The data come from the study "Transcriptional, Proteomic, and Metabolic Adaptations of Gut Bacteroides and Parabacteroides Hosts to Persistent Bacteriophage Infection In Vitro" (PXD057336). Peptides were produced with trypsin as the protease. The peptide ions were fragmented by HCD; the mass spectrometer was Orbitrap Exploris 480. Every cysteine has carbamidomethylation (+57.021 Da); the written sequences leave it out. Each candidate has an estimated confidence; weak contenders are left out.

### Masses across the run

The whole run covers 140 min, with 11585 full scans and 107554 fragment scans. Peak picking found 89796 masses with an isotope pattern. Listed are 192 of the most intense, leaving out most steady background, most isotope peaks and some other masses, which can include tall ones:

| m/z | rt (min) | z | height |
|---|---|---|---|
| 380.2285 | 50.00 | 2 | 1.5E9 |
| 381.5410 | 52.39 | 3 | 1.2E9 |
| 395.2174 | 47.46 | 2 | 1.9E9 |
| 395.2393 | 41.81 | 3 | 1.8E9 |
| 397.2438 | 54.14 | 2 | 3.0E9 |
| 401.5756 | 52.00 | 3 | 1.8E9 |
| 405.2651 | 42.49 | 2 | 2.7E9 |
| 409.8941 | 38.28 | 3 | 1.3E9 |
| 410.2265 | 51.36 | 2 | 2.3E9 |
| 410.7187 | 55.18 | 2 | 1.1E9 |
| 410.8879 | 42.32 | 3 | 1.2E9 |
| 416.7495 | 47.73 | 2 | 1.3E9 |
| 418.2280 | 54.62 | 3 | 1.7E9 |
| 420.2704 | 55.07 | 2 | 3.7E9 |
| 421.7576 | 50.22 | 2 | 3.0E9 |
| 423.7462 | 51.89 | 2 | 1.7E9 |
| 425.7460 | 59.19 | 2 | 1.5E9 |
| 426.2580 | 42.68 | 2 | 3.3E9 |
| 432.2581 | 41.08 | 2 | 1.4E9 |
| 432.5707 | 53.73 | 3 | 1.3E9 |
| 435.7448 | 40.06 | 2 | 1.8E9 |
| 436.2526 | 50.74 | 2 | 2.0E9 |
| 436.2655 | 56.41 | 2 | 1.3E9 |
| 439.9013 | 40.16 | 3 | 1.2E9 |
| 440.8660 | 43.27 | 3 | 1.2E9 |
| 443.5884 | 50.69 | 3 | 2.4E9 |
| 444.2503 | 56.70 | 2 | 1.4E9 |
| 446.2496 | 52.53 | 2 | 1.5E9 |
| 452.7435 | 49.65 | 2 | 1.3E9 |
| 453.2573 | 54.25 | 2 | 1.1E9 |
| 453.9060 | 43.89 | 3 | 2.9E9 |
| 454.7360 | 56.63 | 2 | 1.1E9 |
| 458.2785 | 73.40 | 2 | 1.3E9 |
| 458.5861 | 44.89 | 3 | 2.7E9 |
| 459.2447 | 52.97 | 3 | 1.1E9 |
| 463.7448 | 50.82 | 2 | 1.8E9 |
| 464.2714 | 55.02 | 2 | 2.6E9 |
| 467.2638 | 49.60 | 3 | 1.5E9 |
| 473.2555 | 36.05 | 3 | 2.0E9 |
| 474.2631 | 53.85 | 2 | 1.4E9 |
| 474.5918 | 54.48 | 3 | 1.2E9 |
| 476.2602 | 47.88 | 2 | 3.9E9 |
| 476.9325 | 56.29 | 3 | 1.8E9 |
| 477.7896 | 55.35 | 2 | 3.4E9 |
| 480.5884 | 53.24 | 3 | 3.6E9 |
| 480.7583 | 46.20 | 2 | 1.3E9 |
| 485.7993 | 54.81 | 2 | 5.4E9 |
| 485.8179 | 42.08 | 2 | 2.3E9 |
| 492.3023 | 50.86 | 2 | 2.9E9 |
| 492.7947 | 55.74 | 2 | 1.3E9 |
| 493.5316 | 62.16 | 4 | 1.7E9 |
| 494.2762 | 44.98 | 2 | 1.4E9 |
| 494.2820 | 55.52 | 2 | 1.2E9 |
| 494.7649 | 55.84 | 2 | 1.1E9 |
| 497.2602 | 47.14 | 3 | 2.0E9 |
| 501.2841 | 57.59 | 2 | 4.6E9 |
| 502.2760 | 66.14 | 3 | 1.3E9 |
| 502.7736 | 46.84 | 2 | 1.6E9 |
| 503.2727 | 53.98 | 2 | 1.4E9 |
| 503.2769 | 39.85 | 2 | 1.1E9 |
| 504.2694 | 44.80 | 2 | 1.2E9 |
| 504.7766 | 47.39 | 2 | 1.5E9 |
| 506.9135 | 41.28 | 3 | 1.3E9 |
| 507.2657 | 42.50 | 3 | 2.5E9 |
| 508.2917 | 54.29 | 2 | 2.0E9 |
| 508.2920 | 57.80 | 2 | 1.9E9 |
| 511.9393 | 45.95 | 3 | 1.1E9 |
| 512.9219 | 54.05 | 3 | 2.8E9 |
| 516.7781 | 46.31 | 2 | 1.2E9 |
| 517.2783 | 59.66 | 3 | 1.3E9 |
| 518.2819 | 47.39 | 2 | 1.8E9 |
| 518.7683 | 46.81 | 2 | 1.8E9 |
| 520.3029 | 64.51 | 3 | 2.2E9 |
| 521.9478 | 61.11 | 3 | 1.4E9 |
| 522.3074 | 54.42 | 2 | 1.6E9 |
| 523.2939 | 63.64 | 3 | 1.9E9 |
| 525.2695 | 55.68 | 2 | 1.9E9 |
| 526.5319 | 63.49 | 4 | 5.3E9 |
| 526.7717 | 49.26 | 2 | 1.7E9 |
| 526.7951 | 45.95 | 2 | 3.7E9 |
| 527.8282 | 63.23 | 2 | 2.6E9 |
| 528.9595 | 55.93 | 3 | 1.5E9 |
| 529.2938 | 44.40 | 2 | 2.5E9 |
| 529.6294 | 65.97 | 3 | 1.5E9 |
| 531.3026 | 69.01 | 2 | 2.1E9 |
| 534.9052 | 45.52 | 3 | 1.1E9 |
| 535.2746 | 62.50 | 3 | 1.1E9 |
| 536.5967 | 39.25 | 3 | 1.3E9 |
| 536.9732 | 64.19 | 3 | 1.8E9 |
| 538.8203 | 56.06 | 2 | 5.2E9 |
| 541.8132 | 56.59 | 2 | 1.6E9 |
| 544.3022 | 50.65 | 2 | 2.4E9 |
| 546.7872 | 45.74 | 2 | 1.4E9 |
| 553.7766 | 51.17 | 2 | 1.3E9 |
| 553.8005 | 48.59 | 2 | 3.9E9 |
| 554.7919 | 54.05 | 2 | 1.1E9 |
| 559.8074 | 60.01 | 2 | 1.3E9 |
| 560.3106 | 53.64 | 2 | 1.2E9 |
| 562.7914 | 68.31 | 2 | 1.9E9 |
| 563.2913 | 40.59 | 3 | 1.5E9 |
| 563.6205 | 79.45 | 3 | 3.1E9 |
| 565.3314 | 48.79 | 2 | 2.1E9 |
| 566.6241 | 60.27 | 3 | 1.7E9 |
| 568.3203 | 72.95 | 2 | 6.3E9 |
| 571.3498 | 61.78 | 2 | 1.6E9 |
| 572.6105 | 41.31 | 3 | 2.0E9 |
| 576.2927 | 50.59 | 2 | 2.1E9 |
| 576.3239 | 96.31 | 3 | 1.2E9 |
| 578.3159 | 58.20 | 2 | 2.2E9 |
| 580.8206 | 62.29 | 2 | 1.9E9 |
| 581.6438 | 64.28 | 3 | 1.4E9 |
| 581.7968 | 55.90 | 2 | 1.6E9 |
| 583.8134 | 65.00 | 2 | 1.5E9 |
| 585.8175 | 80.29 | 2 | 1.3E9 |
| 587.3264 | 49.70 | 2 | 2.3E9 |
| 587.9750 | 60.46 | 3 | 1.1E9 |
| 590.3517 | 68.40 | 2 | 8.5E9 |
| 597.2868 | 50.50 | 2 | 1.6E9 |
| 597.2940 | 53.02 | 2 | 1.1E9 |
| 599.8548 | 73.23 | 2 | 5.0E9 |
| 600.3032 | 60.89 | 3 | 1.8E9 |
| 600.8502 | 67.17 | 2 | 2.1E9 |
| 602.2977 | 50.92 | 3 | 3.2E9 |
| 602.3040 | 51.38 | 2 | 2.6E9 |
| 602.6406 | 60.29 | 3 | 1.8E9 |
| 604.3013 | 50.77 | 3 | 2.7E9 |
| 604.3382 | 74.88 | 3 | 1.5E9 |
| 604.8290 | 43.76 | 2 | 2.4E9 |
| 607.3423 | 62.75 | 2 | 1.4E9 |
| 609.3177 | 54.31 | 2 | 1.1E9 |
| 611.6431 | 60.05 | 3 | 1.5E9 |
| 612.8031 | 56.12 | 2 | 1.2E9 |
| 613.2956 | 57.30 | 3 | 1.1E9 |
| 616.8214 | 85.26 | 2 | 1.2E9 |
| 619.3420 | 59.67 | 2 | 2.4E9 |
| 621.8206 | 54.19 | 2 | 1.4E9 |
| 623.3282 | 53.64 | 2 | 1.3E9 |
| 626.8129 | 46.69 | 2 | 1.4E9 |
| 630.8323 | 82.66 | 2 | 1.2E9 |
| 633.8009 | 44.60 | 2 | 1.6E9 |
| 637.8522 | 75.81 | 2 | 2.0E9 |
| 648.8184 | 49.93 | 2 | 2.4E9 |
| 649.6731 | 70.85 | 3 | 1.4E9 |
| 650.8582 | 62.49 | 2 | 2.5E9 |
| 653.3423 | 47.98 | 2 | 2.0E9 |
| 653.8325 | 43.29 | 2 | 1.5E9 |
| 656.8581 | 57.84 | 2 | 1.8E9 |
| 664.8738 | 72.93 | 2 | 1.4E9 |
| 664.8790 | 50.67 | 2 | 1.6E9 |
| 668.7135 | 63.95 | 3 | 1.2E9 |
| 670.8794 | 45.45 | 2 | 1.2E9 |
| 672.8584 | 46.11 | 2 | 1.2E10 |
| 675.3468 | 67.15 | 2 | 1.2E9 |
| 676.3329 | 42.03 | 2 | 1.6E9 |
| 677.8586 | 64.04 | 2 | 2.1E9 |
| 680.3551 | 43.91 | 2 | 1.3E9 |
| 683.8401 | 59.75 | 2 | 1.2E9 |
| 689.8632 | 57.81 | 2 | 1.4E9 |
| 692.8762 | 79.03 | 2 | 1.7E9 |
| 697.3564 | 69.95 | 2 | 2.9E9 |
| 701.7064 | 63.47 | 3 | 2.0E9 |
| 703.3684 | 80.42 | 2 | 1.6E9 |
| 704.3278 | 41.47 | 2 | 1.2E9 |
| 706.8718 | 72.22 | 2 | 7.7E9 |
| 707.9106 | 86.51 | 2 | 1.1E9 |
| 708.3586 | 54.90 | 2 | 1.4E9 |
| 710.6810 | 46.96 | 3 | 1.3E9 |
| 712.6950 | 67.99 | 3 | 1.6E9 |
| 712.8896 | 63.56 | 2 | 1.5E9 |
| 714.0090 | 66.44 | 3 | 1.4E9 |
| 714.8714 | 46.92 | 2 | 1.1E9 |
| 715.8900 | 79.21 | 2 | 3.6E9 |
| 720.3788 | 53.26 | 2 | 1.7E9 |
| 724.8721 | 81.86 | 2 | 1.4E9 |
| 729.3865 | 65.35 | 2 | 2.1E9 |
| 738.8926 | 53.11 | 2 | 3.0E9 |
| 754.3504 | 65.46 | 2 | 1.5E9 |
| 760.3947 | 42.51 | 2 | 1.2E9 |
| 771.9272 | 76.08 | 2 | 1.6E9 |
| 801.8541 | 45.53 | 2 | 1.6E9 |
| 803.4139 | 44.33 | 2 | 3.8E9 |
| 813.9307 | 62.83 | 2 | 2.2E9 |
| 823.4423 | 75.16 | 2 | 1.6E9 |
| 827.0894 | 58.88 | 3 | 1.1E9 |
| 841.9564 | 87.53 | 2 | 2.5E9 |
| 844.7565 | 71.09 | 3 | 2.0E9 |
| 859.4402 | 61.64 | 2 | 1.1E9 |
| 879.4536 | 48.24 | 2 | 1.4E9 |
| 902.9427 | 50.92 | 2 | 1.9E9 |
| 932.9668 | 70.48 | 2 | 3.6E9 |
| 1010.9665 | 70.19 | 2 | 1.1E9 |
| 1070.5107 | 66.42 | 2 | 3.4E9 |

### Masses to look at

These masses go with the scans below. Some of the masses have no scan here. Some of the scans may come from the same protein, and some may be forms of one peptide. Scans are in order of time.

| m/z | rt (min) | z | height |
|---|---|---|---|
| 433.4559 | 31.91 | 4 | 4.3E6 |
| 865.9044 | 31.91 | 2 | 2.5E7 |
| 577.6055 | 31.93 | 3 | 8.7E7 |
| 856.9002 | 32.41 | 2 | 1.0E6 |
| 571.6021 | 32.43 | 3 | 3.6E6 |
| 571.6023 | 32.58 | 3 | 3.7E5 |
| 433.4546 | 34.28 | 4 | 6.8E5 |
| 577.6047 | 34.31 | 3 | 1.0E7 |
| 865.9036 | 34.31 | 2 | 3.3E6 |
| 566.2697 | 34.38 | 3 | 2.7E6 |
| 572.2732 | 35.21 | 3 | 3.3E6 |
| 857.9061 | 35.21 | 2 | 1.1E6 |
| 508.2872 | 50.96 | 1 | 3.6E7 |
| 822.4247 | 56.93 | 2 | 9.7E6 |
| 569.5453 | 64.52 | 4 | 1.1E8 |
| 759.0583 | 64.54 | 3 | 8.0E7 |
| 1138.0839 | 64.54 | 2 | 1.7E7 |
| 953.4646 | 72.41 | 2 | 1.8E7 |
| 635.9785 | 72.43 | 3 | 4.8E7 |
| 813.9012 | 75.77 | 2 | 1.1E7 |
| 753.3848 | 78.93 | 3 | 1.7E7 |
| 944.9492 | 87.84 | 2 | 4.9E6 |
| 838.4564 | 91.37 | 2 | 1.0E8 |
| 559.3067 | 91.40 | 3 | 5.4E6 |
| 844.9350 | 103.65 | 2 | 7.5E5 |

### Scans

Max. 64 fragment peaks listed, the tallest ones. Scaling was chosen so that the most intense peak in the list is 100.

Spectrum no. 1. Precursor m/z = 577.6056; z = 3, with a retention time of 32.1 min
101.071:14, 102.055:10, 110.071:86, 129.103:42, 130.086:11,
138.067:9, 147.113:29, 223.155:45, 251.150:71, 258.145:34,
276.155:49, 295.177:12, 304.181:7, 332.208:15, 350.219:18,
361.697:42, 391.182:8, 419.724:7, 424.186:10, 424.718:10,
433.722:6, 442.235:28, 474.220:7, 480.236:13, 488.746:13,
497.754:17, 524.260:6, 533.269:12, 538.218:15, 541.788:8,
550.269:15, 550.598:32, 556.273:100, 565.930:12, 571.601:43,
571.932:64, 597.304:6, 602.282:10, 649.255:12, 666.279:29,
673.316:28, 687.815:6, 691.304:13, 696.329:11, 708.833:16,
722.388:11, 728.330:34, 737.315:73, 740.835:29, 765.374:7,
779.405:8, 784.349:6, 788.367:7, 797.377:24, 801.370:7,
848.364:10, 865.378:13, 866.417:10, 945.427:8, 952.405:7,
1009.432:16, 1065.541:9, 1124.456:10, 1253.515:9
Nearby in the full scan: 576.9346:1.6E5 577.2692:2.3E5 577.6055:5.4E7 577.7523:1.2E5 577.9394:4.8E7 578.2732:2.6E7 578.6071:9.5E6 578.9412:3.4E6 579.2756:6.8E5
Labelled peaks: 101.071 [immonium Q], 102.055 [immonium E], 110.071 [immonium H], 129.103 [y1-H2O], 130.086 [y1-NH3], 147.113 [y1], 223.155 [a2], 251.150 [b2], 258.145 [y2-H2O], 276.155 [y2], 295.177 [b5-H2O++], 304.181 [b5++], 332.208 [b3-H2O], 350.219 [b3], 361.697 [b6++], 391.182 [y3], 424.186 [y7-H2O++], 424.718 [b8-H2O++], 433.722 [b8++], 474.220 [y4-CH4SO], 488.746 [b9-H2O++], 497.754 [b9++], 524.260 [b10-H2O++], 533.269 [b10++], 538.218 [y4], 556.273 [precursor-CH4SO+++], 571.601 [precursor-H2O+++], 571.932 [precursor-NH3+++], 597.304 [b11++], 602.282 [y5-CH4SO], 649.255 [y5-NH3], 666.279 [y5], 673.316 [y6-CH4SO], 691.304 [y12++], 708.833 [y13-CH4SO++], 722.388 [b6], 728.330 [b13++], 737.315 [y6], 740.835 [y13++], 765.374 [y14-CH4SO++], 779.405 [b7], 784.349 [b14-NH3++], 788.367 [y14-H2O++], 797.377 [y14++], 801.370 [y7-CH4SO], 865.378 [y7], 945.427 [y9-CH4SO], 952.405 [y8], 1009.432 [y9], 1065.541 [b10], 1124.456 [y10], 1253.515 [y11]
What it could be:
1. HLVKEDGSQAQM[+15.9949]DEK (prob. 99%)

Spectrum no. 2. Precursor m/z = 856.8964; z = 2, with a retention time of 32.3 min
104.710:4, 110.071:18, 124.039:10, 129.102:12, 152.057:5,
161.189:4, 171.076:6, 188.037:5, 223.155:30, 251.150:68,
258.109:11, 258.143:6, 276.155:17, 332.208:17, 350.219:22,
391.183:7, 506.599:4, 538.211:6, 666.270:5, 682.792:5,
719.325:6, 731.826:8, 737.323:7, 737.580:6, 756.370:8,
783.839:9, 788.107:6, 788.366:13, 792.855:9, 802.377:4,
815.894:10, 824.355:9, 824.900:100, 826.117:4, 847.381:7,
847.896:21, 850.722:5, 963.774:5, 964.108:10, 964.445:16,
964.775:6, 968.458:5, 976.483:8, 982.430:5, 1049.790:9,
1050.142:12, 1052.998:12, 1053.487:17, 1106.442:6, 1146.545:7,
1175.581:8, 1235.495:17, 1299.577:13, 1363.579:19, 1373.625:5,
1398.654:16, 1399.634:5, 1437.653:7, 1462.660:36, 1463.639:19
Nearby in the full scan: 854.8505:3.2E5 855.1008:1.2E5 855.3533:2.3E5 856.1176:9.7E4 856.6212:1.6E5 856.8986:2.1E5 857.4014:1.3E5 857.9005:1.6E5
Relative to scan 1, the neutral mass is about 18.02 Da lighter. The peaks in common include that scan's b2, b3, y2, y3, y4, y5 and y6. Shifted by that mass, divided by the ion's charge: scan 1's b13++ to 719.325, y10 to 1106.442, y11 to 1235.495, y13++ to 731.826, y14++ to 788.366.
Labelled peaks: 110.071 [immonium H], 129.102 [y1-H2O], 223.155 [a2], 251.150 [b2], 258.143 [y2-H2O], 276.155 [y2], 332.208 [b3-H2O], 350.219 [b3], 391.183 [y3], 538.211 [y4], 666.270 [y5], 719.325 [b13++], 731.826 [y13++], 737.323 [y6], 756.370 [y14-CH4SO++], 783.839 [b14++], 788.366 [y14++], 824.900 [precursor-CH4SO++], 847.896 [precursor-H2O++], 976.483 [b9], 1106.442 [y10], 1175.581 [b11], 1235.495 [y11], 1299.577 [y12-CH4SO], 1363.579 [y12], 1398.654 [y13-CH4SO], 1437.653 [b13], 1462.660 [y13]
What it could be:
1. HLVKED[-18.0106]GSQAQM[+15.9949]DEK (prob. 50%)
2. HLVKEDGS[-18.0106]QAQM[+15.9949]DEK (prob. 35%)
Same sequence; the site is what is uncertain.

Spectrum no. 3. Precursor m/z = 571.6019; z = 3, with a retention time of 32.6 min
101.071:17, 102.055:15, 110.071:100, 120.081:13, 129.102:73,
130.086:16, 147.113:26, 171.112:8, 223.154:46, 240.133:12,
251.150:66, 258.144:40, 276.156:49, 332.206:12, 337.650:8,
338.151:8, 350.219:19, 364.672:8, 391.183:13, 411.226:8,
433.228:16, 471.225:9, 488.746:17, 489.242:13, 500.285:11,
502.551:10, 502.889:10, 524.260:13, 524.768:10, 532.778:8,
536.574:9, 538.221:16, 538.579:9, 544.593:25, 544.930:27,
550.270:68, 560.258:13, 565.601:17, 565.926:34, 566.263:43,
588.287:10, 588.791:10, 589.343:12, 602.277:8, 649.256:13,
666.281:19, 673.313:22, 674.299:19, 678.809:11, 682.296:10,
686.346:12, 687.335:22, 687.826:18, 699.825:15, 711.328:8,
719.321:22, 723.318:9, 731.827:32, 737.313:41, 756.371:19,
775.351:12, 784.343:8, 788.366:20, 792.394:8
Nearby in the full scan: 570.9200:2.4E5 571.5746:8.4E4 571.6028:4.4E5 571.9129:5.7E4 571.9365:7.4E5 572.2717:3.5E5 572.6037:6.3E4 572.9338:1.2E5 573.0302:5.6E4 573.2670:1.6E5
Labelled peaks: 101.071 [immonium Q], 102.055 [immonium E], 110.071 [immonium H], 129.102 [y1-H2O], 130.086 [y1-NH3], 147.113 [y1], 223.154 [a2], 251.150 [b2], 258.144 [y2-H2O], 276.156 [y2], 332.206 [b3-H2O], 350.219 [b3], 391.183 [y3], 488.746 [b9++], 524.260 [b10++], 538.221 [y4], 550.270 [precursor-CH4SO+++], 565.601 [precursor-H2O+++], 565.926 [precursor-NH3+++], 566.263 [precursor-NH3+++ M+1], 589.343 [b5-H2O], 602.277 [y5-CH4SO], 649.256 [y5-NH3], 666.281 [y5], 673.313 [y6-CH4SO], 682.296 [y12++], 699.825 [y13-CH4SO++], 719.321 [b13++], 723.318 [y13-NH3++], 731.827 [y13++], 737.313 [y6], 756.371 [y14-CH4SO++], 788.366 [y14++]
What it could be:
1. HLVKED[-18.0106]GSQAQM[+15.9949]DEK (prob. 35%)
2. HLVKE[-18.0106]DGSQAQM[+15.9949]DEK (prob. 30%)
3. HLVKEDGS[-18.0106]QAQM[+15.9949]DEK (prob. 25%)
Same sequence; the site is what is uncertain.

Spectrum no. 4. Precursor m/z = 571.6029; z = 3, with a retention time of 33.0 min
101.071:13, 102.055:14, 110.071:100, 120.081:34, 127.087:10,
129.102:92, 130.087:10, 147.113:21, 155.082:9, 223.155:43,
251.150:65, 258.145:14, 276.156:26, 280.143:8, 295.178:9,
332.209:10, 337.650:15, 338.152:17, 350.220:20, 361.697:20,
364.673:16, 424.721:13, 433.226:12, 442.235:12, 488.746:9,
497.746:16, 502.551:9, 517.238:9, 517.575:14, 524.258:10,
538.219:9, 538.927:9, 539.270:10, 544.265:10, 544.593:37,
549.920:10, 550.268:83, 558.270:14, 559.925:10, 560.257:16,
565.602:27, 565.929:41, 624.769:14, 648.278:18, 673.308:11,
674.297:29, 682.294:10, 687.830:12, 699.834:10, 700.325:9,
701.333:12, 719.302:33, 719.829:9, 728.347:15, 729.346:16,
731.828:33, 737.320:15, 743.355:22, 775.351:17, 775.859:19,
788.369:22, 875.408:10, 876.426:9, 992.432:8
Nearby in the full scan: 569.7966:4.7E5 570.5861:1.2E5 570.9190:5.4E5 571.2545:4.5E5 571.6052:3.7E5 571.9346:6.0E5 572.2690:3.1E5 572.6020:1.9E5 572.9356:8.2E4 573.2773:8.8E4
Compared with scan 1, this peptide measures about 18.01 Da lighter. Shared peaks include scan 1's b2, b3, b6++, y1, y2, y4 and y6. Shifted by that mass, divided by the ion's charge: that scan's b8++ to 424.721, b9++ to 488.746, y12++ to 682.294, y13++ to 731.828, y14++ to 788.369.
Labelled peaks: 101.071 [immonium Q], 102.055 [immonium E], 110.071 [immonium H], 129.102 [y1-H2O], 130.087 [y1-NH3], 147.113 [y1], 223.155 [a2], 251.150 [b2], 258.145 [y2-H2O], 276.156 [y2], 295.178 [b5-H2O++], 332.209 [b3-H2O], 350.220 [b3], 361.697 [b6++], 424.721 [b8++], 488.746 [b9++], 538.219 [y4], 550.268 [precursor-CH4SO+++], 565.602 [precursor-H2O+++], 565.929 [precursor-NH3+++], 682.294 [y12++], 699.834 [y13-CH4SO++], 719.302 [y6-H2O], 731.828 [y13++], 737.320 [y6], 788.369 [y14++]
What it could be:
1. HLVKEDGS[-18.0106]QAQM[+15.9949]DEK (prob. 50%)
2. HLVKE[-18.0106]DGSQAQM[+15.9949]DEK (prob. 25%)
3. HLVKED[-18.0106]GSQAQM[+15.9949]DEK (prob. 10%)
Same sequence; the site is what is uncertain.

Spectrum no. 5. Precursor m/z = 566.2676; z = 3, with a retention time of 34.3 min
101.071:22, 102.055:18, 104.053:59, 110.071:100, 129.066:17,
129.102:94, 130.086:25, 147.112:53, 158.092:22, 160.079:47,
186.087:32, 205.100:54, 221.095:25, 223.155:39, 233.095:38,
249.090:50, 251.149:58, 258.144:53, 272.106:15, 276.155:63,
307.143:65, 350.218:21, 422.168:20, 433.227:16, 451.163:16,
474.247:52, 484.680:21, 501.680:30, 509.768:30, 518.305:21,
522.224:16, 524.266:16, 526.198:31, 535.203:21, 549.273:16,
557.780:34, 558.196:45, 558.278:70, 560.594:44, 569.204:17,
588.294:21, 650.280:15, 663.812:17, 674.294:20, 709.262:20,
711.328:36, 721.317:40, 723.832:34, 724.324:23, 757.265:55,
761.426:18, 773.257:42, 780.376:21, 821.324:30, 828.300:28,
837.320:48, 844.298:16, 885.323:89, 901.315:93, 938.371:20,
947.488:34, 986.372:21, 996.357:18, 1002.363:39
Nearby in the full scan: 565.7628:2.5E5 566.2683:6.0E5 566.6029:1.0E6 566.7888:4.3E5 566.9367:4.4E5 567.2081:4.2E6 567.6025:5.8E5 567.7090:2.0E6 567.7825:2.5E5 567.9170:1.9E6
Labelled peaks: 101.071 [immonium Q], 102.055 [immonium E], 104.053 [immonium M], 110.071 [immonium H], 129.102 [y1-H2O], 130.086 [y1-NH3], 147.112 [y1], 223.155 [a2], 251.149 [b2], 258.144 [y2-H2O], 276.155 [y2], 350.218 [b3], 522.224 [y4], 524.266 [b10++], 560.594 [precursor-NH3+++], 588.294 [b11++], 650.280 [y5], 674.294 [y12++], 711.328 [b13++], 721.317 [y6], 723.832 [y13++], 780.376 [y14++]
What it could be:
1. HLVKED[-18.0106]GSQAQMDEK (prob. 40%)
2. HLVKEDGS[-18.0106]QAQMDEK (prob. 25%)
3. HLVKE[-18.0106]DGSQAQMDEK (prob. 20%)
Same sequence; the site is what is uncertain.

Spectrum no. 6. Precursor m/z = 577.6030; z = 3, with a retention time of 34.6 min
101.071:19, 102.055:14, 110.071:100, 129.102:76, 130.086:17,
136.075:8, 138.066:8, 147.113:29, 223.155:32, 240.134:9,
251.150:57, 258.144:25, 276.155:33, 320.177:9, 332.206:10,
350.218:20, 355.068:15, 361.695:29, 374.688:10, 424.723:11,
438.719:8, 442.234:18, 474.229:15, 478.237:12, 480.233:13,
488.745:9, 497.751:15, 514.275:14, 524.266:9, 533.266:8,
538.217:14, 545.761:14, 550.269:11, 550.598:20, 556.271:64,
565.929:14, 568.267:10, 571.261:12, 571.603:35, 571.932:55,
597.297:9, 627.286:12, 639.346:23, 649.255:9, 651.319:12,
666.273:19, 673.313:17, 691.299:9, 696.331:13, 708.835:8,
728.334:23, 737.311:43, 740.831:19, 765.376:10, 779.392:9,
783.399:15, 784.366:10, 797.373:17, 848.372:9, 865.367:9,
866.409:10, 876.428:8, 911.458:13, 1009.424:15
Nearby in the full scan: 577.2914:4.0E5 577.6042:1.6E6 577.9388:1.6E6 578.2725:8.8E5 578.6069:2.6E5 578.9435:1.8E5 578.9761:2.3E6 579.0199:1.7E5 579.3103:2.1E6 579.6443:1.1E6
Same precursor as scan 1, but 3 min later. The peaks in common include scan 1's y4, y5, y6, y7, y9, y12++, y13++ and y14++.
Labelled peaks: 101.071 [immonium Q], 102.055 [immonium E], 110.071 [immonium H], 129.102 [y1-H2O], 130.086 [y1-NH3], 147.113 [y1], 223.155 [a2], 251.150 [b2], 258.144 [y2-H2O], 276.155 [y2], 332.206 [b3-H2O], 350.218 [b3], 361.695 [b6++], 488.745 [b9-H2O++], 497.751 [b9++], 524.266 [b10-H2O++], 533.266 [b10++], 538.217 [y4], 556.271 [precursor-CH4SO+++], 571.603 [precursor-H2O+++], 571.932 [precursor-NH3+++], 597.297 [b11++], 649.255 [y5-NH3], 666.273 [y5], 673.313 [y6-CH4SO], 691.299 [y12++], 708.835 [y13-CH4SO++], 728.334 [b13++], 737.311 [y6], 740.831 [y13++], 765.376 [y14-CH4SO++], 797.373 [y14++], 865.367 [y7], 1009.424 [y9]
What it could be:
1. HLVKEDGSQAQM[+15.9949]DEK (prob. 99%)

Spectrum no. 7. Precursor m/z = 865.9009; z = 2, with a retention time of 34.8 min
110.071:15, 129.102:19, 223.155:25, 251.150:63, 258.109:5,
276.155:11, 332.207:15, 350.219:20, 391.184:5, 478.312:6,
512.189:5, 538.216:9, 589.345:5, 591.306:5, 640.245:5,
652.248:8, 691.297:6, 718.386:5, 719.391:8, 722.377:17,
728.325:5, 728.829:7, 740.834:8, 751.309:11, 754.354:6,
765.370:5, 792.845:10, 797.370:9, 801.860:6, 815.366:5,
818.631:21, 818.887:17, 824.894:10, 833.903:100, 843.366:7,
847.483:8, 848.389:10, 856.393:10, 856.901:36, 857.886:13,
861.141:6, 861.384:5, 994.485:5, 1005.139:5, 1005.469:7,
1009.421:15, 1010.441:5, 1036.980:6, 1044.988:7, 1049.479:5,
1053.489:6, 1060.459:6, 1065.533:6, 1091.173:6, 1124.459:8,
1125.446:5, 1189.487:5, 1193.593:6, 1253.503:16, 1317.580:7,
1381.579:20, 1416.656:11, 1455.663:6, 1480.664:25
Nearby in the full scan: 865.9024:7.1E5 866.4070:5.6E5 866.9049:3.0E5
The same neutral mass as scan 6, in a different charge state and at about the same time. Recurring here: scan 6's b3, b13++, y2, y4, y9, y12++, y13++ and y14++.
Labelled peaks: 110.071 [immonium H], 129.102 [y1-H2O], 223.155 [a2], 251.150 [b2], 276.155 [y2], 332.207 [b3-H2O], 350.219 [b3], 391.184 [y3], 478.312 [b4], 538.216 [y4], 589.345 [b5-H2O], 691.297 [y12++], 722.377 [b6], 728.325 [b13++], 728.829 [b13++ M+1], 740.834 [y13++], 765.370 [y14-CH4SO++], 792.845 [b14++], 797.370 [y14++], 833.903 [precursor-CH4SO++], 856.901 [precursor-H2O++], 994.485 [b9], 1009.421 [y9], 1060.459 [y10-CH4SO], 1065.533 [b10], 1124.459 [y10], 1189.487 [y11-CH4SO], 1193.593 [b11], 1253.503 [y11], 1381.579 [y12], 1416.656 [y13-CH4SO], 1455.663 [b13], 1480.664 [y13]
What it could be:
1. HLVKEDGSQAQM[+15.9949]DEK (prob. 99%)

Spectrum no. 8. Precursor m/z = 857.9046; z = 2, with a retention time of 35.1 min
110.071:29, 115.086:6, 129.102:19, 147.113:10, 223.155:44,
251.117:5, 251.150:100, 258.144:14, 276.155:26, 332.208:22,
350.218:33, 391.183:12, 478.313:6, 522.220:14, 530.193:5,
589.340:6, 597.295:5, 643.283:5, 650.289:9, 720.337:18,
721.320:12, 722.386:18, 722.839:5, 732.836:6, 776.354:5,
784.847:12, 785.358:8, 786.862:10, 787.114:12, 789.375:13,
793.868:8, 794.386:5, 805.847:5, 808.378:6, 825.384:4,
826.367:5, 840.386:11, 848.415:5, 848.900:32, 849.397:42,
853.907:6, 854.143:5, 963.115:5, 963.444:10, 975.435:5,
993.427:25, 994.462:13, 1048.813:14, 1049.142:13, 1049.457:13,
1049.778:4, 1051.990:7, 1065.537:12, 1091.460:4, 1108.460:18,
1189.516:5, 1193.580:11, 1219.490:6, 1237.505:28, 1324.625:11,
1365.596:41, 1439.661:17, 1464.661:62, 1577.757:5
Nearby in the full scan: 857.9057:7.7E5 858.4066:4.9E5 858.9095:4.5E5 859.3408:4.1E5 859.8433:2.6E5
Compared with scan 6, the neutral mass is about 15.99 Da lighter. Shared peaks include that scan's b2, b3, b11++, y1 and y2. Shifted by that mass, divided by the ion's charge: that scan's b13++ to 720.337, y4 to 522.220, y5 to 650.289, y6 to 721.320, y9 to 993.427.
Labelled peaks: 110.071 [immonium H], 129.102 [y1-H2O], 147.113 [y1], 223.155 [a2], 251.150 [b2], 258.144 [y2-H2O], 276.155 [y2], 332.208 [b3-H2O], 350.218 [b3], 391.183 [y3], 478.313 [b4], 522.220 [y4], 589.340 [b5-H2O], 597.295 [b11++], 650.289 [y5], 720.337 [b13++], 721.320 [y6], 722.386 [b6], 732.836 [y13++], 784.847 [b14++], 789.375 [y14++], 848.415 [b8-H2O], 848.900 [precursor-H2O++], 849.397 [precursor-NH3++], 975.435 [y9-H2O], 993.427 [y9], 1065.537 [b10], 1108.460 [y10], 1193.580 [b11], 1219.490 [y11-H2O], 1237.505 [y11], 1324.625 [b12], 1365.596 [y12], 1439.661 [b13], 1464.661 [y13], 1577.757 [y14]
What it could be:
1. HLVKEDGSQAQMDEK (prob. 99%)

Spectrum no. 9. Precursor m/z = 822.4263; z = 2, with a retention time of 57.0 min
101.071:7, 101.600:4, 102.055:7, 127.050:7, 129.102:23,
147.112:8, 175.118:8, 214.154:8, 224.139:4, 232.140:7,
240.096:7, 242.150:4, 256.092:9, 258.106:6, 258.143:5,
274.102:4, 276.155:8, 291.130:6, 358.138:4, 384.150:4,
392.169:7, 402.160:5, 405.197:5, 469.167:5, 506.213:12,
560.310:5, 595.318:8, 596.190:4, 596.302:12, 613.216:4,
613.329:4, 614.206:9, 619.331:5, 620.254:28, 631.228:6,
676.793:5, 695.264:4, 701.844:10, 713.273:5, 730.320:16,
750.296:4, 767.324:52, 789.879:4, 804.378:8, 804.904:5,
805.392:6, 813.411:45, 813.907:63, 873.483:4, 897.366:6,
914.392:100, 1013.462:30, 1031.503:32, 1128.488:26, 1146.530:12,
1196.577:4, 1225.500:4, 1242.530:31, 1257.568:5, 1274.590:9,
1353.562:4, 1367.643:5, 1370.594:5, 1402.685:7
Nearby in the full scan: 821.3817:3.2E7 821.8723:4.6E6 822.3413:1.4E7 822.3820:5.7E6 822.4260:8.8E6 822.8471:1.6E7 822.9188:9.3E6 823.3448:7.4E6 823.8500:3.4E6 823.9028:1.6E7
Labelled peaks: 101.071 [a1], 102.055 [immonium E], 129.102 [y1-H2O], 147.112 [y1], 214.154 [a2], 224.139 [b2-H2O], 242.150 [b2], 258.143 [y2-H2O], 276.155 [y2], 405.197 [y3], 595.318 [b5-H2O], 596.302 [b5-NH3], 613.329 [b5], 619.331 [y5], 701.844 [y11++], 813.411 [precursor-H2O++], 813.907 [precursor-NH3++], 1031.503 [y8], 1146.530 [y9], 1257.568 [y10-NH3], 1274.590 [y10], 1402.685 [y11]
What it could be:
1. QLKQDPWETIEEK (prob. 90%)
Probably co-isolated: GSEQNDVFFNNCGR/2 at m/z 822.34, with 175.118 [y1], 232.140 [y2], 274.102 [b3], 392.169 [y3], 402.160 [b4], 506.213 [y4], 620.254 [y5], 631.228 [b6], 767.324 [y6], 914.392 [y7], 1013.462 [y8], 1128.488 [y9], 1242.530 [y10], 1370.594 [y11]

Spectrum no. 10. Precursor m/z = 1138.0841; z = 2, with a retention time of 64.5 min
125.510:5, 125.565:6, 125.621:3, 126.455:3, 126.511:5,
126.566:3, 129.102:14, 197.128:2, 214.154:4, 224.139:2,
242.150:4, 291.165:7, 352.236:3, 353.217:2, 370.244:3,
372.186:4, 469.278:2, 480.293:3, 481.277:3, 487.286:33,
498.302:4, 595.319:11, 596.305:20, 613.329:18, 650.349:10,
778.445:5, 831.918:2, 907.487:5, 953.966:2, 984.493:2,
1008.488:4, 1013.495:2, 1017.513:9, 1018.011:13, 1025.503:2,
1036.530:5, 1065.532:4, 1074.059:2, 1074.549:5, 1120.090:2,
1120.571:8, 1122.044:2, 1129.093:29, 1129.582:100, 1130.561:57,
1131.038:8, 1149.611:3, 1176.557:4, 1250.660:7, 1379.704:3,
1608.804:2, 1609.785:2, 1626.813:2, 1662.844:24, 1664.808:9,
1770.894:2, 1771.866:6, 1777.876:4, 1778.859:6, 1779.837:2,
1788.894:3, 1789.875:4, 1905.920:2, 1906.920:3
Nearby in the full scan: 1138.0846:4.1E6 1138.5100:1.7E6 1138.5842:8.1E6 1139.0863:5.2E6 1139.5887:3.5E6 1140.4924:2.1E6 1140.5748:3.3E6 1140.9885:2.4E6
Relative to scan 9, the neutral mass is about 631.32 Da heavier. Shared peaks include scan 9's b2 and b5. Moved by the same mass: that scan's y1 to 778.445 (y7 here), y2 to 907.487 (y8 here), y3 to 1036.530 (y9 here), y5 to 1250.660 (y11 here), y8 to 1662.844 (y14 here).
Labelled peaks: 129.102 [y1-H2O], 197.128 [PV internal], 214.154 [a2], 224.139 [b2-H2O], 242.150 [b2], 291.165 [y3], 352.236 [b3-H2O], 353.217 [b3-NH3], 370.244 [b3], 372.186 [KQD internal], 469.278 [y5-H2O], 480.293 [b4-H2O], 481.277 [b4-NH3], 487.286 [y5], 498.302 [b4], 595.319 [b5-H2O], 596.305 [b5-NH3], 613.329 [b5], 650.349 [y6], 778.445 [y7], 831.918 [y14++], 907.487 [y8], 984.493 [b16-NH3++], 1017.513 [y17++], 1018.011 [y17++ M+1], 1025.503 [b8], 1036.530 [y9], 1065.532 [y18-NH3++], 1074.059 [y18++], 1149.611 [y10], 1250.660 [y11], 1379.704 [y12], 1662.844 [y14], 1771.866 [b14-NH3], 1777.876 [y15], 1905.920 [y16], 1906.920 [y16 M+1]
What it could be:
1. QLKQDPWETIEEKYPVGSK (prob. 99%)

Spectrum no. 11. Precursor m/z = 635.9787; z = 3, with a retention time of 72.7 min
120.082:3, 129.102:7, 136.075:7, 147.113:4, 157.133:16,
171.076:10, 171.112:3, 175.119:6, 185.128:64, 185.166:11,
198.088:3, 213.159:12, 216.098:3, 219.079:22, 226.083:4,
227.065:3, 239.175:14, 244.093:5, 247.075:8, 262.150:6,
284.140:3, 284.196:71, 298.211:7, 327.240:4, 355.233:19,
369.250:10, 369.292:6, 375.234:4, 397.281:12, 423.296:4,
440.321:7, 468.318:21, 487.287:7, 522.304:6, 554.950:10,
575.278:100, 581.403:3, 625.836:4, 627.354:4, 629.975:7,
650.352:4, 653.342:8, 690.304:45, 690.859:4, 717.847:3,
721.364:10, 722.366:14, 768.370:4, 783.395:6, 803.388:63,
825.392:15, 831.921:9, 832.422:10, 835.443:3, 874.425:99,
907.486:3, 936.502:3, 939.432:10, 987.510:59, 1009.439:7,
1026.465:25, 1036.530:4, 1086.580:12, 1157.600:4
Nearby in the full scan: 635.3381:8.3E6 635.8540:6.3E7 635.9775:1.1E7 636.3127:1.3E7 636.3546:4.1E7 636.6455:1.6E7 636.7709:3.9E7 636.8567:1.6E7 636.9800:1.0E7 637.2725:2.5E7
Relative to scan 10, this peptide measures about 369.24 Da lighter. Shared peaks include that scan's y5, y6, y8, y9 and y14++. Shifted by that mass: scan 10's b5 to 244.093 (b2 here).
Labelled peaks: 129.102 [y1-H2O], 136.075 [immonium Y], 147.113 [y1], 216.098 [a2], 226.083 [b2-H2O], 227.065 [b2-NH3], 244.093 [b2], 487.287 [y5], 554.950 [y14+++], 625.836 [y11++], 629.975 [precursor-H2O+++], 650.352 [y6], 783.395 [y13++], 831.921 [y14++], 832.422 [y14++ M+1], 907.486 [y8], 1036.530 [y9]
What it could be:
1. QDPWETIEEKYPVGSK (prob. 90%)
Probably co-isolated: LAVLAIDPSSER/2 at m/z 635.86, with 175.119 [y1], 185.128 [b2], 284.196 [b3], 397.281 [b4], 468.318 [b5], 575.278 [y5], 581.403 [b6], 690.304 [y6], 803.388 [y7], 874.425 [y8], 987.510 [y9], 1086.580 [y10]

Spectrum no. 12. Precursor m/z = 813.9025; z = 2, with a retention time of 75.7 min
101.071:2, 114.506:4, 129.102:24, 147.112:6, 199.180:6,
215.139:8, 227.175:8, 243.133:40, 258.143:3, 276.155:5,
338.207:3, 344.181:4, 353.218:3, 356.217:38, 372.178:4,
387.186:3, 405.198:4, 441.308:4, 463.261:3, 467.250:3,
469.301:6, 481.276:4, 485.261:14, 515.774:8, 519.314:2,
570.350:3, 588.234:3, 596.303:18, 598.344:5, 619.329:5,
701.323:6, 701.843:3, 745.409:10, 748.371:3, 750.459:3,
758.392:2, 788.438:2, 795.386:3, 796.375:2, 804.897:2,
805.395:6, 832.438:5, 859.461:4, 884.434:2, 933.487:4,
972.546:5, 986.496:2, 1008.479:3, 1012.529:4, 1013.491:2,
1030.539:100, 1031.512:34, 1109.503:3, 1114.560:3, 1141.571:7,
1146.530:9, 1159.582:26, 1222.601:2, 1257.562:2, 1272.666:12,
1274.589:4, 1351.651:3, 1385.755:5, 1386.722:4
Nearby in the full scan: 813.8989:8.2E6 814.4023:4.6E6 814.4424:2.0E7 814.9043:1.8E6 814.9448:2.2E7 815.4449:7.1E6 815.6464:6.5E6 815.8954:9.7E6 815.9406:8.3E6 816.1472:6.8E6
Relative to scan 9, this peptide measures about 17.05 Da lighter. Shared peaks include that scan's y1, y2, y3, y5, y8, y9, y10 and y11++.
Labelled peaks: 101.071 [immonium Q], 129.102 [y1-H2O], 147.112 [y1], 258.143 [y2-H2O], 276.155 [y2], 344.181 [ETI internal], 353.218 [b3], 372.178 [IEE internal], 387.186 [y3-H2O], 405.198 [y3], 463.261 [b4-H2O], 481.276 [b4], 596.303 [b5], 619.329 [y5], 701.843 [y11++], 748.371 [y6], 758.392 [y12++], 804.897 [precursor-H2O++], 805.395 [precursor-NH3++], 1008.479 [b8], 1013.491 [y8-H2O], 1031.512 [y8], 1146.530 [y9], 1222.601 [b10], 1257.562 [y10-NH3], 1274.589 [y10], 1351.651 [b11]
What it could be:
1. [-17.0265]-QLKQDPWETIEEK (prob. 99%)
Probably co-isolated: IELLEPTSPESTIAK/2 at m/z 814.44, with 243.133 [b2], 356.217 [b3], 469.301 [b4], 519.314 [y5], 598.344 [b5], 745.409 [y7], 832.438 [y8], 933.487 [y9], 1030.539 [y10], 1159.582 [y11], 1272.666 [y12], 1385.755 [y13]

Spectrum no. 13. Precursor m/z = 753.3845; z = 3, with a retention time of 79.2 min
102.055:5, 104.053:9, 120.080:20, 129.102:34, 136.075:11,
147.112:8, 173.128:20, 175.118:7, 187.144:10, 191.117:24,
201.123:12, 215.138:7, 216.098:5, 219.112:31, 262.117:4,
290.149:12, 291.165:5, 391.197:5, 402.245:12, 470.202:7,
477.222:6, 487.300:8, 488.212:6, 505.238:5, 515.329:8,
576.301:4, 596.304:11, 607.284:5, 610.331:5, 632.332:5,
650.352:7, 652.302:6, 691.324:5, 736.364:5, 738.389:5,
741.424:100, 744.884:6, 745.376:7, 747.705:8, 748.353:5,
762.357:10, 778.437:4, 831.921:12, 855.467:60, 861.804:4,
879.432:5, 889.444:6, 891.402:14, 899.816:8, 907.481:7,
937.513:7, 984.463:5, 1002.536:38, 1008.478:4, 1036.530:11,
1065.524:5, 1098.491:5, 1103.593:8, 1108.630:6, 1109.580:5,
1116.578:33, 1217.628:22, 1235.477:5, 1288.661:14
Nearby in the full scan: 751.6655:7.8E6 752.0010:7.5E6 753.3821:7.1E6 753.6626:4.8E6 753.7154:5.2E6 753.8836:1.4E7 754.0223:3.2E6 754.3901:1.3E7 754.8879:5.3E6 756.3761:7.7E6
Against scan 10, the neutral mass is about 17.02 Da lighter. Shared peaks include that scan's y3, y6, y7, y8, y9 and y14++. Shifted by that mass: scan 10's b5 to 596.304, b8 to 1008.478.
Labelled peaks: 102.055 [immonium E], 129.102 [y1-H2O], 136.075 [immonium Y], 147.112 [y1], 291.165 [y3], 596.304 [b5], 632.332 [y6-H2O], 650.352 [y6], 747.705 [precursor-NH3+++], 778.437 [y7], 831.921 [y14++], 879.432 [b7], 889.444 [y15++], 907.481 [y8], 1008.478 [b8], 1036.530 [y9], 1065.524 [y18-NH3++]
What it could be:
1. [-17.0265]-QLKQDPWETIEEKYPVGSK (prob. 90%)
Probably co-isolated: AFATNFNPEINIR/2 at m/z 753.89, with 175.118 [y1], 219.112 [b2], 290.149 [b3], 391.197 [b4], 402.245 [y3], 505.238 [b5], 515.329 [y4], 741.424 [y6], 855.467 [y7], 1002.536 [y8], 1116.578 [y9], 1217.628 [y10], 1288.661 [y11]

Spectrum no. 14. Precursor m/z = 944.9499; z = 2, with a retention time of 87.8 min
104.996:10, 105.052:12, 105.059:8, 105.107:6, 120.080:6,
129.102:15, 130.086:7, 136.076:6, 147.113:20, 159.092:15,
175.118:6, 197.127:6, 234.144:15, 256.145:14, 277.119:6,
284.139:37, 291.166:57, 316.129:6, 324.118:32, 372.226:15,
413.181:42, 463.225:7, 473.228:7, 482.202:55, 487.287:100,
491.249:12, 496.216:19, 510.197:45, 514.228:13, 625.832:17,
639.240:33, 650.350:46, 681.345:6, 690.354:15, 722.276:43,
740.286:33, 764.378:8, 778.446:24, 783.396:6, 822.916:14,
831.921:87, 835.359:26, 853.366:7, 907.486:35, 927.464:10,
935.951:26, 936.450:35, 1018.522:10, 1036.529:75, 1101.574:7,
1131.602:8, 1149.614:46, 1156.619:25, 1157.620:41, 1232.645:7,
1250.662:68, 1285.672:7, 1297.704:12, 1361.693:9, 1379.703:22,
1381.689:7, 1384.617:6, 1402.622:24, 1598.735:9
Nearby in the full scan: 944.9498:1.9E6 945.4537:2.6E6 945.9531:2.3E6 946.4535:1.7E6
Against scan 11, the neutral mass is about 17.03 Da lighter. The peaks in common include that scan's y1, y5, y6, y8, y9, y11++, y13++ and y14++.
Labelled peaks: 129.102 [y1-H2O], 130.086 [y1-NH3], 136.076 [immonium Y], 147.113 [y1], 159.092 [immonium W], 197.127 [PV internal], 234.144 [y2], 256.145 [PW-CO internal], 284.139 [PW internal], 291.166 [y3], 316.129 [WE internal], 324.118 [b3], 372.226 [y4-H2O], 413.181 [PWE internal], 482.202 [a4], 487.287 [y5], 510.197 [b4], 514.228 [PWET internal], 625.832 [y11++], 639.240 [b5], 650.350 [y6], 681.345 [y12-H2O++], 690.354 [y12++], 722.276 [b6-H2O], 740.286 [b6], 778.446 [y7], 783.396 [y13++], 822.916 [y14-H2O++], 831.921 [y14++], 835.359 [b7-H2O], 853.366 [b7], 907.486 [y8], 935.951 [precursor-H2O++], 936.450 [precursor-H2O++ M+1], 1018.522 [y9-H2O], 1036.529 [y9], 1131.602 [y10-H2O], 1149.614 [y10], 1232.645 [y11-H2O], 1250.662 [y11], 1361.693 [y12-H2O], 1379.703 [y12], 1402.622 [b11], 1598.735 [b13]
What it could be:
1. [-17.0265]-QDPWETIEEKYPVGSK (prob. 99%)

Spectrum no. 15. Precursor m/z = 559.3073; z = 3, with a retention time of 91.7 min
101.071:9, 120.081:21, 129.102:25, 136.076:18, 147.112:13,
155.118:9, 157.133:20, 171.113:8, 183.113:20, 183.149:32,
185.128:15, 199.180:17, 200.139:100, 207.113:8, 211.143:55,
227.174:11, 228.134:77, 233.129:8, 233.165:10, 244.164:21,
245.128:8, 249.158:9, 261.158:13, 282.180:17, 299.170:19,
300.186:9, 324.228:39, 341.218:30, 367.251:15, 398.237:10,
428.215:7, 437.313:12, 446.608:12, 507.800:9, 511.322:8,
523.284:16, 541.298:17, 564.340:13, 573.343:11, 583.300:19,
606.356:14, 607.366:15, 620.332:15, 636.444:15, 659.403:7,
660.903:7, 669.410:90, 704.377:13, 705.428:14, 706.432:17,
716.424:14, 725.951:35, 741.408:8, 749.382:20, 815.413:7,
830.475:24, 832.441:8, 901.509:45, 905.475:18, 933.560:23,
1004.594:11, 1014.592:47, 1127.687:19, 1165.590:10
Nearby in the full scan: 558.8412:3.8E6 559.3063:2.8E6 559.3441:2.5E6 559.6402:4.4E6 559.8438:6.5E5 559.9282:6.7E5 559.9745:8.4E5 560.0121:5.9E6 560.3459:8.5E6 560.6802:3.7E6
Labelled peaks: 101.071 [a2], 120.081 [immonium F], 129.102 [y1-H2O], 136.076 [immonium Y], 147.112 [y1], 200.139 [a3], 228.134 [b3], 244.164 [y2], 282.180 [ALP internal], 398.237 [b5], 511.322 [b6], 583.300 [y11++], 620.332 [y6], 749.382 [y7], 905.475 [y9], 1165.590 [y11]
What it could be:
1. GAVVALPYGVEGFATPK (prob. 99%)
Probably co-isolated: NLLPLIIANGGVDKIK/3 at m/z 560.01, with 341.218 [b3], 659.403 [y6], 716.424 [y7], 830.475 [y8], 901.509 [y9], 1014.592 [y10]

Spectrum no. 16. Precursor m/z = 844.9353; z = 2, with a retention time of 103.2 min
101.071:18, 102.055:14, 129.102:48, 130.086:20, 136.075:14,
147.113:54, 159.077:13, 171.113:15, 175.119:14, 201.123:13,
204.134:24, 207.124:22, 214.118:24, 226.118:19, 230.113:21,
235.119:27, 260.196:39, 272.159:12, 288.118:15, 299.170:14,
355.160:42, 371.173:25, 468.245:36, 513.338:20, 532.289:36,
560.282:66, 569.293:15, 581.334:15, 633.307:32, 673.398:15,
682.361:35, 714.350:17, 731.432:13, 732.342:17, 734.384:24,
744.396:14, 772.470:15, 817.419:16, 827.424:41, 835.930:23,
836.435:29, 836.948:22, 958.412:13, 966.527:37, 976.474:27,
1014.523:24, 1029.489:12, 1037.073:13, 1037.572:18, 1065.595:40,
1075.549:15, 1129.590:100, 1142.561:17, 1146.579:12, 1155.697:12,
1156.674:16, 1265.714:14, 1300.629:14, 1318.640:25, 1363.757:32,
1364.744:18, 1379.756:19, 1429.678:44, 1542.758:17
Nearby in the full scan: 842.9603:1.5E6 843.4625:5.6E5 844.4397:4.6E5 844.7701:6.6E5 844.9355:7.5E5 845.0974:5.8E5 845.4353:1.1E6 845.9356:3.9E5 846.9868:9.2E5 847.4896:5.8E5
Labelled peaks: 102.055 [immonium E], 129.102 [y1-H2O], 130.086 [y1-NH3], 147.113 [y1], 260.196 [y2], 272.159 [ALS internal], 288.118 [SAE internal], 532.289 [a5], 560.282 [b5], 682.361 [y12++], 731.432 [y7], 835.930 [precursor-H2O++], 836.435 [precursor-H2O++ M+1], 1014.523 [y9-H2O], 1029.489 [b9], 1129.590 [y10], 1142.561 [b10], 1300.629 [b12], 1429.678 [b13], 1542.758 [b14]
What it could be:
1. Q[-17.0265]LTPHPWDALSAELK (prob. 70%)

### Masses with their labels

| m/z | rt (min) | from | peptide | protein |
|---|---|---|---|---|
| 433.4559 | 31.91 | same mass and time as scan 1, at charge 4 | HLVKEDGSQAQM[+15.9949]DEK | Small ribosomal subunit protein bS1 (A0A414L768) |
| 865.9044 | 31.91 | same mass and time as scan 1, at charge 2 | HLVKEDGSQAQM[+15.9949]DEK | Small ribosomal subunit protein bS1 (A0A414L768) |
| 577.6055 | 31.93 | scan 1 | HLVKEDGSQAQM[+15.9949]DEK | Small ribosomal subunit protein bS1 (A0A414L768) |
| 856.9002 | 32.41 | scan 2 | HLVKED[-18.0106]GSQAQM[+15.9949]DEK (site uncertain) | Small ribosomal subunit protein bS1 (A0A414L768) |
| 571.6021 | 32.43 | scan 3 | HLVKED[-18.0106]GSQAQM[+15.9949]DEK (site uncertain) | Small ribosomal subunit protein bS1 (A0A414L768) |
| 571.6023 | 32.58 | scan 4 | HLVKEDGS[-18.0106]QAQM[+15.9949]DEK (site uncertain) | Small ribosomal subunit protein bS1 (A0A414L768) |
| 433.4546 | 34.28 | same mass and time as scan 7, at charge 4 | HLVKEDGSQAQM[+15.9949]DEK | Small ribosomal subunit protein bS1 (A0A414L768) |
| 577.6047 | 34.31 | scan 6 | HLVKEDGSQAQM[+15.9949]DEK | Small ribosomal subunit protein bS1 (A0A414L768) |
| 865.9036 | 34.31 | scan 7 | HLVKEDGSQAQM[+15.9949]DEK | Small ribosomal subunit protein bS1 (A0A414L768) |
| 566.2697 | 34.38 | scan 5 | HLVKED[-18.0106]GSQAQMDEK (site uncertain) | Small ribosomal subunit protein bS1 (A0A414L768) |
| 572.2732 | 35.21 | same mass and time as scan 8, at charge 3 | HLVKEDGSQAQMDEK | Small ribosomal subunit protein bS1 (A0A414L768) |
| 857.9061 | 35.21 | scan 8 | HLVKEDGSQAQMDEK | Small ribosomal subunit protein bS1 (A0A414L768) |
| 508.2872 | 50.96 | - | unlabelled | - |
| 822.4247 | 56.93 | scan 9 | QLKQDPWETIEEK | Small ribosomal subunit protein bS1 (A0A414L768) |
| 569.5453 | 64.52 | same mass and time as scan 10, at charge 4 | QLKQDPWETIEEKYPVGSK | Small ribosomal subunit protein bS1 (A0A414L768) |
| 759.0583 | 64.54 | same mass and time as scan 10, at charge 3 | QLKQDPWETIEEKYPVGSK | Small ribosomal subunit protein bS1 (A0A414L768) |
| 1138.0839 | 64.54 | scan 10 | QLKQDPWETIEEKYPVGSK | Small ribosomal subunit protein bS1 (A0A414L768) |
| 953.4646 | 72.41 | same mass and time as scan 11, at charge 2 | QDPWETIEEKYPVGSK | Small ribosomal subunit protein bS1 (A0A414L768) |
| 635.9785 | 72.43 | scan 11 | QDPWETIEEKYPVGSK | Small ribosomal subunit protein bS1 (A0A414L768) |
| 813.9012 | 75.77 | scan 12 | [-17.0265]-QLKQDPWETIEEK | Small ribosomal subunit protein bS1 (A0A414L768) |
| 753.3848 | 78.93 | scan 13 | [-17.0265]-QLKQDPWETIEEKYPVGSK | Small ribosomal subunit protein bS1 (A0A414L768) |
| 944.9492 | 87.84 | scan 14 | [-17.0265]-QDPWETIEEKYPVGSK | Small ribosomal subunit protein bS1 (A0A414L768) |
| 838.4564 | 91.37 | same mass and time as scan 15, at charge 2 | GAVVALPYGVEGFATPK | Small ribosomal subunit protein bS1 (A0A414L768) |
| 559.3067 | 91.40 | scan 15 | GAVVALPYGVEGFATPK | Small ribosomal subunit protein bS1 (A0A414L768) |
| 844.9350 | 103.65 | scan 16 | Q[-17.0265]LTPHPWDALSAELK (uncertain) | Small ribosomal subunit protein bS1 (A0A414L768), if the peptide is right |

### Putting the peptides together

- Scans 1, 2, 3, 4, 5, 6, 7, 8, 9, 10, 11, 12, 13, 14 and 15: 5 peptides of Small ribosomal subunit protein bS1 (DW712_15635, A0A414L768, Bacteroides intestinalis). These scans cover residues 370-388 and 487-518 of its 598 residues. Scan 16 may belong here too.